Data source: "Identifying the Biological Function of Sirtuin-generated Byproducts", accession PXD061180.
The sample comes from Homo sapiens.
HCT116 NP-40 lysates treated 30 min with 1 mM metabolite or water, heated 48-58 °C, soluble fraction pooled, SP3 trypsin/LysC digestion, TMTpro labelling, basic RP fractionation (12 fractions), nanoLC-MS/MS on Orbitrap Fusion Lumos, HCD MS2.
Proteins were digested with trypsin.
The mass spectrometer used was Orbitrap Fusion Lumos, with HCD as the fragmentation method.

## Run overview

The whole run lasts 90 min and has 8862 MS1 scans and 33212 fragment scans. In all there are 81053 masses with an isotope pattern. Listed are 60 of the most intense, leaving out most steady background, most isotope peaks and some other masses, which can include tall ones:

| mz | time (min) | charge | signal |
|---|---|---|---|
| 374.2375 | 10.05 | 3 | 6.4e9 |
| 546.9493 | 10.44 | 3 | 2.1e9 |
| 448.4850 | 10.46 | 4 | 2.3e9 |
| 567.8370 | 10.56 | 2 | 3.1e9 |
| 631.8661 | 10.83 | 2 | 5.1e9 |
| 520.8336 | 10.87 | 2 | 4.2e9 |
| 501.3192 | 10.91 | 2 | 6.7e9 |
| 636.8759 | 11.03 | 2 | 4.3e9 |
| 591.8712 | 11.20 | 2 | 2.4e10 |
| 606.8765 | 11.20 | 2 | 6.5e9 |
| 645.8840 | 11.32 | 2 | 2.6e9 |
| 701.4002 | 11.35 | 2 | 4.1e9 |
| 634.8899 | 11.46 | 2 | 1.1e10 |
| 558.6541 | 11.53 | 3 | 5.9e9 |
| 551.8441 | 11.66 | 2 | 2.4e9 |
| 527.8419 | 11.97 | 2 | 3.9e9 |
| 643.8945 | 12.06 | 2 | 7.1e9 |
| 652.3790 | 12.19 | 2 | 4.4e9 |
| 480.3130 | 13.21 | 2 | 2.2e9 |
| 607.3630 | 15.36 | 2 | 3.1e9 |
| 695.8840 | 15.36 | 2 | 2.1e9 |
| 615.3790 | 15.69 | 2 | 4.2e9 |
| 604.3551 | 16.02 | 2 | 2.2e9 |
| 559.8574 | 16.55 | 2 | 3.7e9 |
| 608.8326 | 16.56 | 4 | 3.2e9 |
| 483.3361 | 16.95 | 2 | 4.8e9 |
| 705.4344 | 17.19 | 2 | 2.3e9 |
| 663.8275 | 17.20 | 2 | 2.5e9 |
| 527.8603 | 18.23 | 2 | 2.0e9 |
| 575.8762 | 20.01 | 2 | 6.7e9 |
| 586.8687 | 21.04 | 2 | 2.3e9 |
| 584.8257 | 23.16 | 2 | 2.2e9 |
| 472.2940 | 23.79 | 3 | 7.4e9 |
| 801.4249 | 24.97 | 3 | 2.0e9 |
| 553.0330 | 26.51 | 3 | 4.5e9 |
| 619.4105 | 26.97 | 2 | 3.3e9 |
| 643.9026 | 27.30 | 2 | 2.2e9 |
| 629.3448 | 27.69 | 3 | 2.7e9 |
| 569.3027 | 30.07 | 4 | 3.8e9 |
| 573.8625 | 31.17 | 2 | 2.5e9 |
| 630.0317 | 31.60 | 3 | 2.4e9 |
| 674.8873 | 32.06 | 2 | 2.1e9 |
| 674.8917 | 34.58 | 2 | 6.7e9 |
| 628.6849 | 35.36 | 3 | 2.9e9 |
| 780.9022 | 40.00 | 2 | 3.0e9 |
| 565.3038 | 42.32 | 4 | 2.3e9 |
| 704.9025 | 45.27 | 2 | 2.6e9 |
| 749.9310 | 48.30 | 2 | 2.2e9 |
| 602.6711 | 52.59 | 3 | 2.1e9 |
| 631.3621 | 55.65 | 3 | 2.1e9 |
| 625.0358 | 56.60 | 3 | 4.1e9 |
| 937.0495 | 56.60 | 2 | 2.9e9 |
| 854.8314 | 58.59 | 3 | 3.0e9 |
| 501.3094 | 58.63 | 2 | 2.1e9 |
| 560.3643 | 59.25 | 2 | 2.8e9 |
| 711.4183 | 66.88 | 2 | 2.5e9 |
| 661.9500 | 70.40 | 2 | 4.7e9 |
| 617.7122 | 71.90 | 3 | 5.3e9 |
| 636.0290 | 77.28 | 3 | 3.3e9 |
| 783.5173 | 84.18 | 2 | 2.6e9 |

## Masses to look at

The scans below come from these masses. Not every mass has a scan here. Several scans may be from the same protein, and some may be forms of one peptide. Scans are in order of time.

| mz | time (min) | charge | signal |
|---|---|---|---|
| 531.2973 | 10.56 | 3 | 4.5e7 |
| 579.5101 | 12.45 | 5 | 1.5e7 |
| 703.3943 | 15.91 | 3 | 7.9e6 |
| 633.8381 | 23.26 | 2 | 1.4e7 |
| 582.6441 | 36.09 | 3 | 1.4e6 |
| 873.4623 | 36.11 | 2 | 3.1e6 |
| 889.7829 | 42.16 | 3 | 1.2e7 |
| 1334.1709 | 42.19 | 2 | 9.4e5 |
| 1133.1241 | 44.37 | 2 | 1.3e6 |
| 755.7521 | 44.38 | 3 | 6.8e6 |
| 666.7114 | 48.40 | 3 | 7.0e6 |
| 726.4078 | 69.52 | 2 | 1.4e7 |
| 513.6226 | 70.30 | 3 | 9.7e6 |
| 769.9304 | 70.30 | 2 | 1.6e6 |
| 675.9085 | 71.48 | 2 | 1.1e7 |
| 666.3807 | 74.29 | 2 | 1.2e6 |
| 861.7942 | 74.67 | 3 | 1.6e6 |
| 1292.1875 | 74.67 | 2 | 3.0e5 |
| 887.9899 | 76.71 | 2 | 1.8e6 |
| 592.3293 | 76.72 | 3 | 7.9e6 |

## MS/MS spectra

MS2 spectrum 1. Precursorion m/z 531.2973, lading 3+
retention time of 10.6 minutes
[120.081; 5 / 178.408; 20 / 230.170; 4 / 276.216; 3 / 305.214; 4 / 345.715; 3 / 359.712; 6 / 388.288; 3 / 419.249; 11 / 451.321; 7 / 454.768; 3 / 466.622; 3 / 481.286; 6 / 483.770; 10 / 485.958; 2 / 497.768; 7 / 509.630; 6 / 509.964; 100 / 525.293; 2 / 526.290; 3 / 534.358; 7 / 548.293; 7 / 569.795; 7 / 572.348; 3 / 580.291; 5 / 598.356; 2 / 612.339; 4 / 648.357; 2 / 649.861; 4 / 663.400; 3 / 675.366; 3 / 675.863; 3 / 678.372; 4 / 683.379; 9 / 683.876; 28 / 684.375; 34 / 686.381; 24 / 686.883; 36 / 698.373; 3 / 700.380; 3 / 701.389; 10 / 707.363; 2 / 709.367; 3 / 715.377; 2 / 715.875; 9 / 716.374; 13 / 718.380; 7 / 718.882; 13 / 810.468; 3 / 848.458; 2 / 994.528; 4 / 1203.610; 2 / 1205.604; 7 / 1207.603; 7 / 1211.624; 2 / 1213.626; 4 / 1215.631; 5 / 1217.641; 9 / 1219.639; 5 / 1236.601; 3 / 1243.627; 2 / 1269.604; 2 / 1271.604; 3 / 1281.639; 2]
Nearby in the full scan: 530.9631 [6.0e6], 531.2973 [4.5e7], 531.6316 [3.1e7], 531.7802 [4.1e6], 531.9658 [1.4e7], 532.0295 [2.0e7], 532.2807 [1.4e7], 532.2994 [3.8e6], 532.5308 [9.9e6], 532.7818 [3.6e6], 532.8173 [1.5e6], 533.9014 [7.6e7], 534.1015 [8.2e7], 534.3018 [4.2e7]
Top candidate: [TMTpro]-RQEFEM[Oxidation]K[TMTpro] [90%]
Protein: Alpha-2-macroglobulin (A2M, Q7SIH1, Bos taurus), a common contaminant
Fragment matches:
509.964	p-CH4SO^3
701.389	b3-NH3
534.358	y2-CH4SO
451.321	y1
497.768	b5^2
359.712	b3^2
120.081	imm F
994.528	b5
305.214	tag ion
663.400	y3-CH4SO
572.348	b2-NH3
810.468	y4-CH4SO
848.458	b4-NH3
598.356	y2
525.293	p-H2O^3

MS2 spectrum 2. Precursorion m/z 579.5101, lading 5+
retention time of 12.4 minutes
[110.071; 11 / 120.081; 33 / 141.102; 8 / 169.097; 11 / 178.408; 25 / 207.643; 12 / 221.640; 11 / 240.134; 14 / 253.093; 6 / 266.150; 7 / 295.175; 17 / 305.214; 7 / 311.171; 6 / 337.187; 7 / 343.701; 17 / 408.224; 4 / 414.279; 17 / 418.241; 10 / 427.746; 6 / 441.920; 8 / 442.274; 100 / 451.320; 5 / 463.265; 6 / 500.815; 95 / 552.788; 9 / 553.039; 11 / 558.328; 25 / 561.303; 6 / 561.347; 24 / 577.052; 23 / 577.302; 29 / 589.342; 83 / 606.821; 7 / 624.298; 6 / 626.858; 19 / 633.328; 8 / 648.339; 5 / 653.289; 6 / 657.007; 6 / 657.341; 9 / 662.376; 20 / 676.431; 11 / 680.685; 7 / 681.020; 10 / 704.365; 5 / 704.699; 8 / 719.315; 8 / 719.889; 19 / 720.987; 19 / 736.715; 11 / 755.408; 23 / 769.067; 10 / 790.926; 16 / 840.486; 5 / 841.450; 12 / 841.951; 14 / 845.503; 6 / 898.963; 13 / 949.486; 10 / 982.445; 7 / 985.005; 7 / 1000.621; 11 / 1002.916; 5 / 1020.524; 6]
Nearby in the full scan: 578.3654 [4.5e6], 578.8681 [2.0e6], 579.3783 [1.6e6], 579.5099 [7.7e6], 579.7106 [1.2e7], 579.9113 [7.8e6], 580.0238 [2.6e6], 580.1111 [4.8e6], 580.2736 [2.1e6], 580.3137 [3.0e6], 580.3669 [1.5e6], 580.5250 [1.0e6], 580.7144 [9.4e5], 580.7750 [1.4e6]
Top candidate: [TMTpro]-HFPPAAATDTAADAHDPARPGAK[TMTpro] [99%]
Protein: Alpha-2-macroglobulin (A2M, Q7SIH1, Bos taurus), a common contaminant
Fragment matches:
442.274	b1
500.815	y7^2
589.342	b2
120.081	imm F
558.328	y8^2
561.347	a2
755.408	y12^2
662.376	y10^2
719.889	y11^2
626.858	y9^2
295.175	b2^2
414.279	a1
343.701	b3^2
790.926	y13^2
240.134	internal PAA
841.951	y14^2 13C
898.963	y15^2
841.450	y14^2
110.071	imm H
221.640	b1^2
169.097	internal PA
676.431	y4
1000.621	y7
736.715	y20^3
949.486	y16^2
681.020	y18^3 13C
769.067	y21^3
418.241	y9^3
657.341	b10^2
441.920	y10^3
704.699	y19^3 13C
141.102	internal PA-CO
633.328	y16^3
305.214	tag ion
985.005	y17^2
266.150	internal PPA
680.685	y18^3
606.821	b9^2
337.187	internal PPAA
463.265	b6^2
427.746	b5^2
311.171	internal PAAA
657.007	y17^3
561.303	y14^3
253.093	internal HD
1020.524	y18^2
451.320	y1
704.365	y19^3
648.339	b10-H2O^2
408.224	internal PPAAA

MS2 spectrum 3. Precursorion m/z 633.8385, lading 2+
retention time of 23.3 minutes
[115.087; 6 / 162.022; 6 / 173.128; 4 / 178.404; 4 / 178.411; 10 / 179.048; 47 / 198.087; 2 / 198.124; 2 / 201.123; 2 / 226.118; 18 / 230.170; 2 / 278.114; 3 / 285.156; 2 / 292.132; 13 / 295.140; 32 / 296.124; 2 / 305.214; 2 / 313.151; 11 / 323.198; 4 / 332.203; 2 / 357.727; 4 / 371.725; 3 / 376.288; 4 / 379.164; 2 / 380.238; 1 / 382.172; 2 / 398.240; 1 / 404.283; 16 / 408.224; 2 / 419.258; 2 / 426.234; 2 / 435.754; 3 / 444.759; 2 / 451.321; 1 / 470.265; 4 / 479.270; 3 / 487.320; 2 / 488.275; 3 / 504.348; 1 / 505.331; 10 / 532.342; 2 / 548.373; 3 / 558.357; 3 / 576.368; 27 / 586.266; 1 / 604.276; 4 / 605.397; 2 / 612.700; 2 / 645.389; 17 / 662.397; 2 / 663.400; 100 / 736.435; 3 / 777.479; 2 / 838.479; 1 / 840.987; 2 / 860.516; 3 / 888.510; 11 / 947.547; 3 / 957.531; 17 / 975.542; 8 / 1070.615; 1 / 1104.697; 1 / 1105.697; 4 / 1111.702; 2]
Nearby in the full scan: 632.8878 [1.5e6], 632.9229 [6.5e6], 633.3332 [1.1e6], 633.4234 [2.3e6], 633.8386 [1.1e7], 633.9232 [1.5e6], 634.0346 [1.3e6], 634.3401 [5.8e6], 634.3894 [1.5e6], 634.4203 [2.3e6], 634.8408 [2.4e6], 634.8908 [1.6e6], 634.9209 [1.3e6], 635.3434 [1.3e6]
Top candidate: [TMTpro]-VTASPQSLC[Carbamidomethyl] [99%]
Protein: Alpha-2-macroglobulin (A2M, Q7SIH1, Bos taurus), a common contaminant
Fragment matches:
663.400	b4
179.048	y1
295.140	internal SPQ-H2O
576.368	b3
226.118	internal PQ
645.389	b4-H2O
957.531	b7-H2O
404.283	b1
292.132	y2
313.151	internal SPQ
888.510	b6
505.331	b2
975.542	b7
173.128	internal SL-CO
604.276	y5
376.288	a1
947.547	a7
860.516	a6
558.357	b3-H2O
548.373	a3
305.214	tag ion
379.164	y3
198.124	internal PQ-CO
201.123	internal SL
487.320	b2-H2O
426.234	internal PQSL
1070.615	b8-H2O
586.266	y5-H2O

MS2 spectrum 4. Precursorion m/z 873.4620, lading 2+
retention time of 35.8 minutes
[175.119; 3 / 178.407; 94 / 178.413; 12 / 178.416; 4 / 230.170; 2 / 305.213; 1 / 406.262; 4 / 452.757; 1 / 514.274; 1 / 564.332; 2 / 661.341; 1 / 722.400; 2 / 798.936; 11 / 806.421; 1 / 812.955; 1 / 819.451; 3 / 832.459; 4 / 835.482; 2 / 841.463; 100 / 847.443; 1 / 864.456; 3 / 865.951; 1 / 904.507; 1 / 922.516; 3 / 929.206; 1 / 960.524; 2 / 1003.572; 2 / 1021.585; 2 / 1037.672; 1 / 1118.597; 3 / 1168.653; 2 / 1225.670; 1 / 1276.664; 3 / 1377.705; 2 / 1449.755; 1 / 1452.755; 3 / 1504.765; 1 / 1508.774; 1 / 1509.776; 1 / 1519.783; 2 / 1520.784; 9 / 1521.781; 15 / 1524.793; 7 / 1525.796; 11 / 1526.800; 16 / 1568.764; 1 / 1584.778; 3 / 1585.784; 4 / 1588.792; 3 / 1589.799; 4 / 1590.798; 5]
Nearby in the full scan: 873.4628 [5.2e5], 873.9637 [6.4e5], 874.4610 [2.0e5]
Top candidate: [TMTpro]-TGTGTLSVFGM[Oxidation]QAR [90%]
Protein: Thymidylate synthase (TYMS, P04818)
Fragment matches:
841.463	p-CH4SO^2
406.262	b1
1276.664	y13-CH4SO
175.119	y1
864.456	p-H2O^2
922.516	b7
1118.597	y11-CH4SO
1168.653	b9
564.332	b3
960.524	y9-CH4SO
1021.585	b8
1003.572	b8-H2O
722.400	b5
835.482	b6
305.213	tag ion
514.274	y5-CH4SO
904.507	b7-H2O
1225.670	b10
661.341	y6-CH4SO
847.443	y8-CH4SO

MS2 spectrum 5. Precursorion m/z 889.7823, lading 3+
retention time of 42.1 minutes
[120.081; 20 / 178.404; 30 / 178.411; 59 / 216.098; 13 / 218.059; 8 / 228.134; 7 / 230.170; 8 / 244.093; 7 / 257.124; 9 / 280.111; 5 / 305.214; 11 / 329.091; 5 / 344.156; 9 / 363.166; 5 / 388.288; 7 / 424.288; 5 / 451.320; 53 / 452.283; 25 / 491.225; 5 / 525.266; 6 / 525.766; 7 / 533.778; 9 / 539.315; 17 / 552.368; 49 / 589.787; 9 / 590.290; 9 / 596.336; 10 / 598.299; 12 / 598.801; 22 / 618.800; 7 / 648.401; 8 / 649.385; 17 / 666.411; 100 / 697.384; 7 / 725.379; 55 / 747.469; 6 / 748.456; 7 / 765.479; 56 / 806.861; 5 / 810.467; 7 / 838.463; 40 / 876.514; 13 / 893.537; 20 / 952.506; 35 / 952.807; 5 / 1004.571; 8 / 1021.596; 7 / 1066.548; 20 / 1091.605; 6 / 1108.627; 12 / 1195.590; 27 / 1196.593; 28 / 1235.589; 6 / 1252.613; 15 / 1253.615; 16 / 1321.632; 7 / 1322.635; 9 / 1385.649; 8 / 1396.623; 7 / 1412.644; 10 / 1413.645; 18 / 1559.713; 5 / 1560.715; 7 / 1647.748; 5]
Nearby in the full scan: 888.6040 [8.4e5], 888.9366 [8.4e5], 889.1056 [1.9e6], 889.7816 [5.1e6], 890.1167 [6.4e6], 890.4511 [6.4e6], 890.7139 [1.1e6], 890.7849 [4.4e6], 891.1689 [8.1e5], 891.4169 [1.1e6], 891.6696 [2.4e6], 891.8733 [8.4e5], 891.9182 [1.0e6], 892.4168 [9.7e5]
Top candidate: [TMTpro]-FSGELNNEGC[Carbamidomethyl]FSQQVNTK[TMTpro] [99%]
Protein: Alpha-2-macroglobulin (A2M, Q7SIH1, Bos taurus), a common contaminant
Fragment matches:
666.411	y3
765.479	y4
725.379	b4
451.320	y1
552.368	y2
838.463	b5
952.506	b6
1196.593	b8 13C
1195.590	b8
452.283	b1
893.537	y5
1066.548	b7
120.081	imm F
649.385	y3-NH3
539.315	b2
1253.615	b9 13C
1252.613	b9
876.514	y5-NH3
216.098	internal SQ
1108.627	y7
305.214	tag ion
596.336	b3
1412.644	b10
257.124	internal QQ
344.156	internal SQQ
648.401	y3-H2O
1004.571	y6-NH3
218.059	internal GC[Carbamidomethyl]
1021.596	y6
228.134	internal LN
244.093	internal NE
748.456	y4-NH3
810.467	a5
1560.715	b11 13C
697.384	a4
1091.605	y7-NH3
1235.589	b9-NH3
747.469	y4-H2O
363.166	internal FSQ
491.225	internal FSQQ
1559.713	b11
424.288	a1

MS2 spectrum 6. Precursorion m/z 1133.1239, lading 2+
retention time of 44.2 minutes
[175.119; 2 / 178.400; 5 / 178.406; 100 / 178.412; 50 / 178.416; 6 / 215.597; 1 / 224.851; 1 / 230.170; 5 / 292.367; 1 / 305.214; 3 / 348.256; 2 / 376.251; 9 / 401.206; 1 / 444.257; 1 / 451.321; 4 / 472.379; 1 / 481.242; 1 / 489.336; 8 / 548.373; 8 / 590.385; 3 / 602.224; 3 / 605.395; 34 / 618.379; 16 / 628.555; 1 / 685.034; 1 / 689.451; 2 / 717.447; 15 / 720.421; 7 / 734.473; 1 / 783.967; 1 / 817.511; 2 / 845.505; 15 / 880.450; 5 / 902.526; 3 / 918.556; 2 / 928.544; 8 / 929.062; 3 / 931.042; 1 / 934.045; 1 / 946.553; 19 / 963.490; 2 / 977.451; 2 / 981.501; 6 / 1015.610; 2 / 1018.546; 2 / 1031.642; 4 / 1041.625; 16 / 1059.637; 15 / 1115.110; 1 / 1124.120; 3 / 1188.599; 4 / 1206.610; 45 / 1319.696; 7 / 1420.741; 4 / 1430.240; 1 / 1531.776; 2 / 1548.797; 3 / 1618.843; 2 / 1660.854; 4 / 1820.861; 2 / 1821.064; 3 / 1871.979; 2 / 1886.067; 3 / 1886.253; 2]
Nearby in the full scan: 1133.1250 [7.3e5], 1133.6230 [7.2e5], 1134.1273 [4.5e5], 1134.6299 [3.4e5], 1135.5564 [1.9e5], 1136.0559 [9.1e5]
Top candidate: [TMTpro]-ALEVQTLPQTC[Carbamidomethyl]DGPK[TMTpro] [99%]
Protein: Alpha-2-macroglobulin (A2M, Q7SIH1, Bos taurus), a common contaminant
Fragment matches:
1206.610	y8
605.395	y3
946.553	b6
1041.625	b7-H2O
618.379	b3
845.505	b5
1059.637	b7
717.447	b4
376.251	b1
489.336	b2
548.373	y2
928.544	b6-H2O
720.421	y4
1319.696	y9
981.501	y6
880.450	y5
1031.642	a7
1420.741	y10
1660.854	b12
1188.599	y8-H2O
451.321	y1
1548.797	y11
602.224	internal PQTC[Carbamidomethyl]D
1124.120	p-H2O^2
305.214	tag ion
590.385	a3
348.256	a1
1531.776	y11-NH3
918.556	a6
817.511	a5
689.451	a4
1871.979	y14-H2O
963.490	y6-H2O

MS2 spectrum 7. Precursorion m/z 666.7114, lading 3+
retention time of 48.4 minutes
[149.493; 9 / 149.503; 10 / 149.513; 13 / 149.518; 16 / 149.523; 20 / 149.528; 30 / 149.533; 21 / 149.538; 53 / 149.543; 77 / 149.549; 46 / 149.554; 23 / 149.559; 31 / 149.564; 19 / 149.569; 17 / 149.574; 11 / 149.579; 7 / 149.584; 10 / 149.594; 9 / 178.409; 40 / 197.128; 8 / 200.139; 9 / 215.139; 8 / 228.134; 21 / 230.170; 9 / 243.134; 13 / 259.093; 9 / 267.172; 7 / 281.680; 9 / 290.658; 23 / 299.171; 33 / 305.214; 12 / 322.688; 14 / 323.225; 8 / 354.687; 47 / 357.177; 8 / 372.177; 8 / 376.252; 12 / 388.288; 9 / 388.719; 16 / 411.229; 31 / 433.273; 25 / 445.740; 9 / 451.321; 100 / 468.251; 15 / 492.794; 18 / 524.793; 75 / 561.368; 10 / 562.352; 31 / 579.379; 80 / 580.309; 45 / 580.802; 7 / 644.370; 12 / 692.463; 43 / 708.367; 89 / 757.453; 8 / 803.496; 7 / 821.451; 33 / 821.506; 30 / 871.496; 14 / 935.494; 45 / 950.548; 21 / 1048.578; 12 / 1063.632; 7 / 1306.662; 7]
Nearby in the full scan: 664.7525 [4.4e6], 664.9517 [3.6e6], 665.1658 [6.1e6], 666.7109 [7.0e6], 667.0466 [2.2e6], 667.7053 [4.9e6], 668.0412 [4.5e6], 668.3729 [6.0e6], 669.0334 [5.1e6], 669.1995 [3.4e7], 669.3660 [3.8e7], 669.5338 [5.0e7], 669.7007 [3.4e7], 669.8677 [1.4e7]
Top candidate: [TMTpro]-AGM[Oxidation]QLNLEELQK[TMTpro] [99%]
Protein: Golgin subfamily A member 2 (GOLGA2, Q08379)
Fragment matches:
451.321	y1
708.367	b4
579.379	y2
580.309	b3
935.494	b6
692.463	y3
821.451	b5
562.352	y2-NH3
821.506	y4
433.273	b2
950.548	y5
871.496	b6-CH4SO
644.370	b4-CH4SO
305.214	tag ion
376.252	b1
1048.578	b7
561.368	y2-H2O
281.680	y2-NH3^2
757.453	b5-CH4SO
357.177	internal NLE
372.177	internal LEE
803.496	y4-H2O
1063.632	y6
1306.662	b9

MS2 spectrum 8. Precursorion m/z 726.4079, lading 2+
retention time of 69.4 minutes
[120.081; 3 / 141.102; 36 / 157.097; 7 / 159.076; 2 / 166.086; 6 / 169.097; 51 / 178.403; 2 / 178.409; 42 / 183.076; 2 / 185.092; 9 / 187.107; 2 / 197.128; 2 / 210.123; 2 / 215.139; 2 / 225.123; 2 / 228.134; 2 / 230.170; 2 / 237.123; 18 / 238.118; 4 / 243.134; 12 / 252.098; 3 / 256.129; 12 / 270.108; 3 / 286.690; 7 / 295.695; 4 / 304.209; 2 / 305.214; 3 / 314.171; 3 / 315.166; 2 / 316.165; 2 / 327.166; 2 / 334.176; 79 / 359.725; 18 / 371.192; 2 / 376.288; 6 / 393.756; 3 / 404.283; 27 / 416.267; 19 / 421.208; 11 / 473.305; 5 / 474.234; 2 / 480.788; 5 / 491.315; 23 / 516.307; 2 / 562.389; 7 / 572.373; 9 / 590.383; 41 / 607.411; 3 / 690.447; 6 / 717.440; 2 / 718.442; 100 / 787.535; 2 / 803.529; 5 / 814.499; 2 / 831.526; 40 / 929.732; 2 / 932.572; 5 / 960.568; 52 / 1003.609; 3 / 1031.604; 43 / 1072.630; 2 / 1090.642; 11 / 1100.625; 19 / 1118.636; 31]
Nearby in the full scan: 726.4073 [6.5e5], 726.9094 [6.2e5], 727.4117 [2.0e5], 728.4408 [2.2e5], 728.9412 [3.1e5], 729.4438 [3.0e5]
Top candidate: [TMTpro]-VSVQLEASPAF [99%]
Protein: Alpha-2-macroglobulin (A2M, Q7SIH1, Bos taurus), a common contaminant
Fragment matches:
718.442	b4
334.176	y3
960.568	b6
169.097	internal PA
1031.604	b7
590.383	b3
831.526	b5
141.102	internal PA-CO
1118.636	b8
404.283	b1
491.315	b2
1100.625	b8-H2O
237.123	y2
256.129	internal ASP
243.134	internal LE
421.208	y4
1090.642	a8
185.092	internal SP
572.373	b3-H2O
157.097	internal SP-CO
562.389	a3
690.447	a4
166.086	y1
376.288	a1
473.305	b2-H2O
803.529	a5
932.572	a6
238.118	internal ASP-H2O
305.214	tag ion
1003.609	a7
120.081	imm F
314.171	internal LEA
316.165	y3-H2O
159.076	internal AS
225.123	internal LE-H2O
371.192	internal QLE
814.499	b5-NH3
215.139	internal LE-CO
315.166	internal SVQ
327.166	internal ASPA
187.107	internal SV
474.234	y5-H2O
228.134	internal VQ

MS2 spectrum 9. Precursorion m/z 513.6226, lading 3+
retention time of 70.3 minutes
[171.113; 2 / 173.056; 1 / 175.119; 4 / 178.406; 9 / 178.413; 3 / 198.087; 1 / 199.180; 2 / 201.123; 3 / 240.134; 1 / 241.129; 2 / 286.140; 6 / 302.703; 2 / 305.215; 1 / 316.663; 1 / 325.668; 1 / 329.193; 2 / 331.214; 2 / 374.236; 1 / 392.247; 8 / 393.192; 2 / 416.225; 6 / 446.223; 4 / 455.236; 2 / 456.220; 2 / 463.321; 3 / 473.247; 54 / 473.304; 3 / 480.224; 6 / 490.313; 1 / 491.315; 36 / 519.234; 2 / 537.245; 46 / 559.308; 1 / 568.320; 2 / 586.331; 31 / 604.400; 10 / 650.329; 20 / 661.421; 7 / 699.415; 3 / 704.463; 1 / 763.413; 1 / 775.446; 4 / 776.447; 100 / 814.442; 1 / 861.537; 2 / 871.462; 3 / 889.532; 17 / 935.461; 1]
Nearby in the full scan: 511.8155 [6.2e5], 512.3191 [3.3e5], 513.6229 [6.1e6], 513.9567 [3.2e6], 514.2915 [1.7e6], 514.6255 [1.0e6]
Top candidate: [TMTpro]-SVLGDILGSAM[Oxidation]R [99%]
Protein: Alpha-2-macroglobulin (A2M, Q7SIH1, Bos taurus), a common contaminant
Fragment matches:
776.447	b5
473.247	y5-CH4SO
537.245	y5
491.315	b2
586.331	y6-CH4SO
650.329	y6
889.532	b6
604.400	b3
392.247	b1
661.421	b4
416.225	y4-CH4SO
286.140	internal LGD
480.224	y4
175.119	y1
871.462	y9-CH4SO
473.304	b2-H2O
463.321	a2
699.415	y7-CH4SO
861.537	a6
393.192	y3
519.234	y5-H2O
329.193	y3-CH4SO
171.113	internal LG
763.413	y7
935.461	y9
173.056	internal GD
325.668	y6^2
814.442	y8-CH4SO
316.663	y6-H2O^2
305.215	tag ion

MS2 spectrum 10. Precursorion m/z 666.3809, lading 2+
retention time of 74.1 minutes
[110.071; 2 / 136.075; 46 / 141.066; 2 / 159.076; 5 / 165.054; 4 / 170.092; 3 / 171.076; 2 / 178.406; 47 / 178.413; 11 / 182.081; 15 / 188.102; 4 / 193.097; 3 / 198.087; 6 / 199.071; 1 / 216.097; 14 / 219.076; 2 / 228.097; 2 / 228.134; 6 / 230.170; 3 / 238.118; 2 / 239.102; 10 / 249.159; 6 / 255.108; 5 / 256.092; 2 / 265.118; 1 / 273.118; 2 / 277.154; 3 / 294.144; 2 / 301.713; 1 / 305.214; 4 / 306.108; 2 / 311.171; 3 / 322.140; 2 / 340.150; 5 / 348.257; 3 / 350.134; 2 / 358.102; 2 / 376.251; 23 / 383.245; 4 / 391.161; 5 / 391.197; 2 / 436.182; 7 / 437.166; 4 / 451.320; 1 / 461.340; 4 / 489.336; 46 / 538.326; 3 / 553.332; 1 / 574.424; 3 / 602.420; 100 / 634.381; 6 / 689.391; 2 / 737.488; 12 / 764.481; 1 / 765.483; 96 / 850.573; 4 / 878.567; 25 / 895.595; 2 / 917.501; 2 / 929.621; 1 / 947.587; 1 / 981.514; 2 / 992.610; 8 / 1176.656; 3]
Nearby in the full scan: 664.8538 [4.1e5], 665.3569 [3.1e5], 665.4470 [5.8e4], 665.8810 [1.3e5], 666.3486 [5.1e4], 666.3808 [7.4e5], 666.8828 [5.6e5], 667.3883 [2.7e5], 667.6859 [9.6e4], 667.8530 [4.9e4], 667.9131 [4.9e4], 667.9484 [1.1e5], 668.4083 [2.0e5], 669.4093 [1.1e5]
Top candidate: [TMTpro]-AILYLNTGY [99%]
Protein: Alpha-2-macroglobulin (A2M, Q7SIH1, Bos taurus), a common contaminant
Fragment matches:
602.420	b3
765.483	b4
489.336	b2
136.075	imm Y
878.567	b5
376.251	b1
182.081	y1
216.097	internal NT
737.488	a4
239.102	y2
992.610	b6
436.182	y4-H2O
228.134	internal LN
249.159	internal LY-CO
198.087	internal NT-H2O
340.150	y3
159.076	internal TG
255.108	internal NTG-H2O
188.102	internal NT-CO
461.340	a2
850.573	a5
437.166	y4-NH3
305.214	tag ion
574.424	a3
277.154	internal LY
348.257	a1
391.197	internal YLN
141.066	internal TG-H2O
322.140	y3-H2O
273.118	internal NTG

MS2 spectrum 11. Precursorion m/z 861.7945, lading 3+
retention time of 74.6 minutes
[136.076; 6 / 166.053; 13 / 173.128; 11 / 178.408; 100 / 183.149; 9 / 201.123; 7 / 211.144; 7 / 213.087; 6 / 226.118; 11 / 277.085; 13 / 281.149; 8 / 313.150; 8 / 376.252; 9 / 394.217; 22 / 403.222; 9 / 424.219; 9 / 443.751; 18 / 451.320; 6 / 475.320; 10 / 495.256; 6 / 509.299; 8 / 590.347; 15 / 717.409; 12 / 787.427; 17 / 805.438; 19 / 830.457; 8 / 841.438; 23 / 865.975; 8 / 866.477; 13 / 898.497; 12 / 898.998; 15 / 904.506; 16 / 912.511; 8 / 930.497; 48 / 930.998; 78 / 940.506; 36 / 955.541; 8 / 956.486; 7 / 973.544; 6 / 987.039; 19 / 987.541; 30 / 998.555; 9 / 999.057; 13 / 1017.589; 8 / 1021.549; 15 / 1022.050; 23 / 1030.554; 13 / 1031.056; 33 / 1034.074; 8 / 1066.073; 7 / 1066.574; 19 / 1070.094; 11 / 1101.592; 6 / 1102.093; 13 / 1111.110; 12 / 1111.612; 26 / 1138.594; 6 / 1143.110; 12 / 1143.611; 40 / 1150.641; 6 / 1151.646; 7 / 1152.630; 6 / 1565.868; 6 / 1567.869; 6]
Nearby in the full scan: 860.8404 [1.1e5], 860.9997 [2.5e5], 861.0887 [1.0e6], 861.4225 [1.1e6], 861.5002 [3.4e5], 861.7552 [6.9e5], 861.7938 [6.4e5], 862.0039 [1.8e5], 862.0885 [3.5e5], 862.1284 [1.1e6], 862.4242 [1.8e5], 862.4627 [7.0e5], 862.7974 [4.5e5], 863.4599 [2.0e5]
Top candidate: [TMTpro]-AVDQSVLLM[Oxidation]RPEAELSAATVY [99%]
Protein: Alpha-2-macroglobulin (A2M, Q7SIH1, Bos taurus), a common contaminant
Fragment matches:
930.998	b14^2 13C
930.497	b14^2
1143.611	b19-NH3^2
987.541	b15^2 13C
1022.050	b16-NH3^2
805.438	b5
987.039	b15^2
787.427	b5-H2O
904.506	b6
590.347	b3
1021.549	b16-H2O^2
866.477	b13^2 13C
1102.093	b18^2 13C
1030.554	b16^2
717.409	b10^2
1143.110	b19-H2O^2
475.320	b2
376.252	b1
830.457	b12^2
1017.589	b7
865.975	b13^2
281.149	y2
1066.073	b17^2
1101.592	b18^2
136.076	imm Y

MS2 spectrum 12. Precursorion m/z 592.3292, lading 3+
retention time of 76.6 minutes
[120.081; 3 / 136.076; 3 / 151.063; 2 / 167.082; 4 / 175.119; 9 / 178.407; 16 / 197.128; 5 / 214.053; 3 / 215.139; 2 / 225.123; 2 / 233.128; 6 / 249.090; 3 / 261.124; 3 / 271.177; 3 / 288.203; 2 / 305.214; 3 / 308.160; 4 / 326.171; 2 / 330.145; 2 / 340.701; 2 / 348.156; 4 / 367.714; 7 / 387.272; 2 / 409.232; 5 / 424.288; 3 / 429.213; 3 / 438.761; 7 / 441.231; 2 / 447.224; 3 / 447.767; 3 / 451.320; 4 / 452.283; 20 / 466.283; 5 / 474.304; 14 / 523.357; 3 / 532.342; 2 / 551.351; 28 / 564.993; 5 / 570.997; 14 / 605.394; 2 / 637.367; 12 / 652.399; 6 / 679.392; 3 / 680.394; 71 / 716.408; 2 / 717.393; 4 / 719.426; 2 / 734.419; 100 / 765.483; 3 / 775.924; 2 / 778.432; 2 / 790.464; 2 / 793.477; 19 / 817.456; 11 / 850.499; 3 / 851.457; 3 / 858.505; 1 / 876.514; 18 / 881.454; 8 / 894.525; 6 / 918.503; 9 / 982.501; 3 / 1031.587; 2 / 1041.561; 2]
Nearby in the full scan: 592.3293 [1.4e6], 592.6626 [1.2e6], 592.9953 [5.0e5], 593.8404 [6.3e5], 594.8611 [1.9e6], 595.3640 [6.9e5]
Top candidate: [TMTpro]-FVELTM[Oxidation]PYSVIR [99%]
Protein: Alpha-2-macroglobulin (A2M, Q7SIH1, Bos taurus) (or a close relative), a common contaminant
Fragment matches:
734.419	y6
680.394	b3
551.351	b2
452.283	b1
793.477	b4
876.514	b5-H2O
570.997	p-CH4SO^3
474.304	y4
637.367	y5
817.456	y7-CH4SO
175.119	y1
918.503	y8-CH4SO
881.454	y7
367.714	y6^2
894.525	b5
233.128	internal PY-CO
652.399	a3
197.128	internal LT-H2O
409.232	y7-CH4SO^2
717.393	y6-NH3
348.156	internal PYS
120.081	imm F
765.483	a4
982.501	y8
271.177	y2-NH3
136.076	imm Y
261.124	internal PY
447.224	internal PYSV
523.357	a2
305.214	tag ion
424.288	a1
249.090	internal TM[Oxidation]
716.408	y6-H2O
387.272	y3
330.145	internal PYS-H2O
288.203	y2
215.139	internal LT
1031.587	y9-CH4SO
441.231	y7^2
1041.561	b6

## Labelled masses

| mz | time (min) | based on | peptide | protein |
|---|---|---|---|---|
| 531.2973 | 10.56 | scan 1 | [TMTpro]-RQEFEM[Oxidation]K[TMTpro] | A2M of Bos taurus, a contaminant |
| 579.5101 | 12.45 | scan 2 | [TMTpro]-HFPPAAATDTAADAHDPARPGAK[TMTpro] | A2M of Bos taurus, a contaminant |
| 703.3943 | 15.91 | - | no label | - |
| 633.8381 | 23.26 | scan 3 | [TMTpro]-VTASPQSLC[Carbamidomethyl] | A2M of Bos taurus, a contaminant |
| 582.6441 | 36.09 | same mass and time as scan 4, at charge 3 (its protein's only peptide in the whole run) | [TMTpro]-TGTGTLSVFGM[Oxidation]QAR | TYMS (rests on one peptide) |
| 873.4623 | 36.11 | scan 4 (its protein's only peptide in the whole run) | [TMTpro]-TGTGTLSVFGM[Oxidation]QAR | TYMS (rests on one peptide) |
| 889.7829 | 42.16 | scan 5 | [TMTpro]-FSGELNNEGC[Carbamidomethyl]FSQQVNTK[TMTpro] | A2M of Bos taurus, a contaminant |
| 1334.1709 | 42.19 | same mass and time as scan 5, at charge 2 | [TMTpro]-FSGELNNEGC[Carbamidomethyl]FSQQVNTK[TMTpro] | A2M of Bos taurus, a contaminant |
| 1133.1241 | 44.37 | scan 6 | [TMTpro]-ALEVQTLPQTC[Carbamidomethyl]DGPK[TMTpro] | A2M of Bos taurus, a contaminant |
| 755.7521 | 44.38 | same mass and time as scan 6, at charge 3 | [TMTpro]-ALEVQTLPQTC[Carbamidomethyl]DGPK[TMTpro] | A2M of Bos taurus, a contaminant |
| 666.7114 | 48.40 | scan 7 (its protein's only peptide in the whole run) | [TMTpro]-AGM[Oxidation]QLNLEELQK[TMTpro] | GOLGA2 (rests on one peptide) |
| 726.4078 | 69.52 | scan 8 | [TMTpro]-VSVQLEASPAF | A2M of Bos taurus, a contaminant |
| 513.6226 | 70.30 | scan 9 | [TMTpro]-SVLGDILGSAM[Oxidation]R | A2M of Bos taurus, a contaminant |
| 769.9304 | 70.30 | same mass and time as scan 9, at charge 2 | [TMTpro]-SVLGDILGSAM[Oxidation]R | A2M of Bos taurus, a contaminant |
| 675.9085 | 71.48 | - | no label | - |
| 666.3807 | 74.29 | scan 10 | [TMTpro]-AILYLNTGY | A2M of Bos taurus, a contaminant |
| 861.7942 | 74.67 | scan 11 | [TMTpro]-AVDQSVLLM[Oxidation]RPEAELSAATVY | A2M of Bos taurus, a contaminant |
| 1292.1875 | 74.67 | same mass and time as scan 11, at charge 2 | [TMTpro]-AVDQSVLLM[Oxidation]RPEAELSAATVY | A2M of Bos taurus, a contaminant |
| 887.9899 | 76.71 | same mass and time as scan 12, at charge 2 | [TMTpro]-FVELTM[Oxidation]PYSVIR | A2M of Bos taurus (or a close relative), a contaminant |
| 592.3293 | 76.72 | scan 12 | [TMTpro]-FVELTM[Oxidation]PYSVIR | A2M of Bos taurus (or a close relative), a contaminant |

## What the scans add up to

- Scans 1, 2, 3, 5, 6, 8, 9, 10, 11 and 12: 10 peptides of Alpha-2-macroglobulin (A2M, Q7SIH1, Bos taurus), a common contaminant. These scans cover residues 290-307, 313-319, 587-595, 599-619, 795-806, 826-836, 941-963, 986-997, 1041-1049 and 1379-1393 of its 1510 residues. 1 of the peptides could also come from a close relative.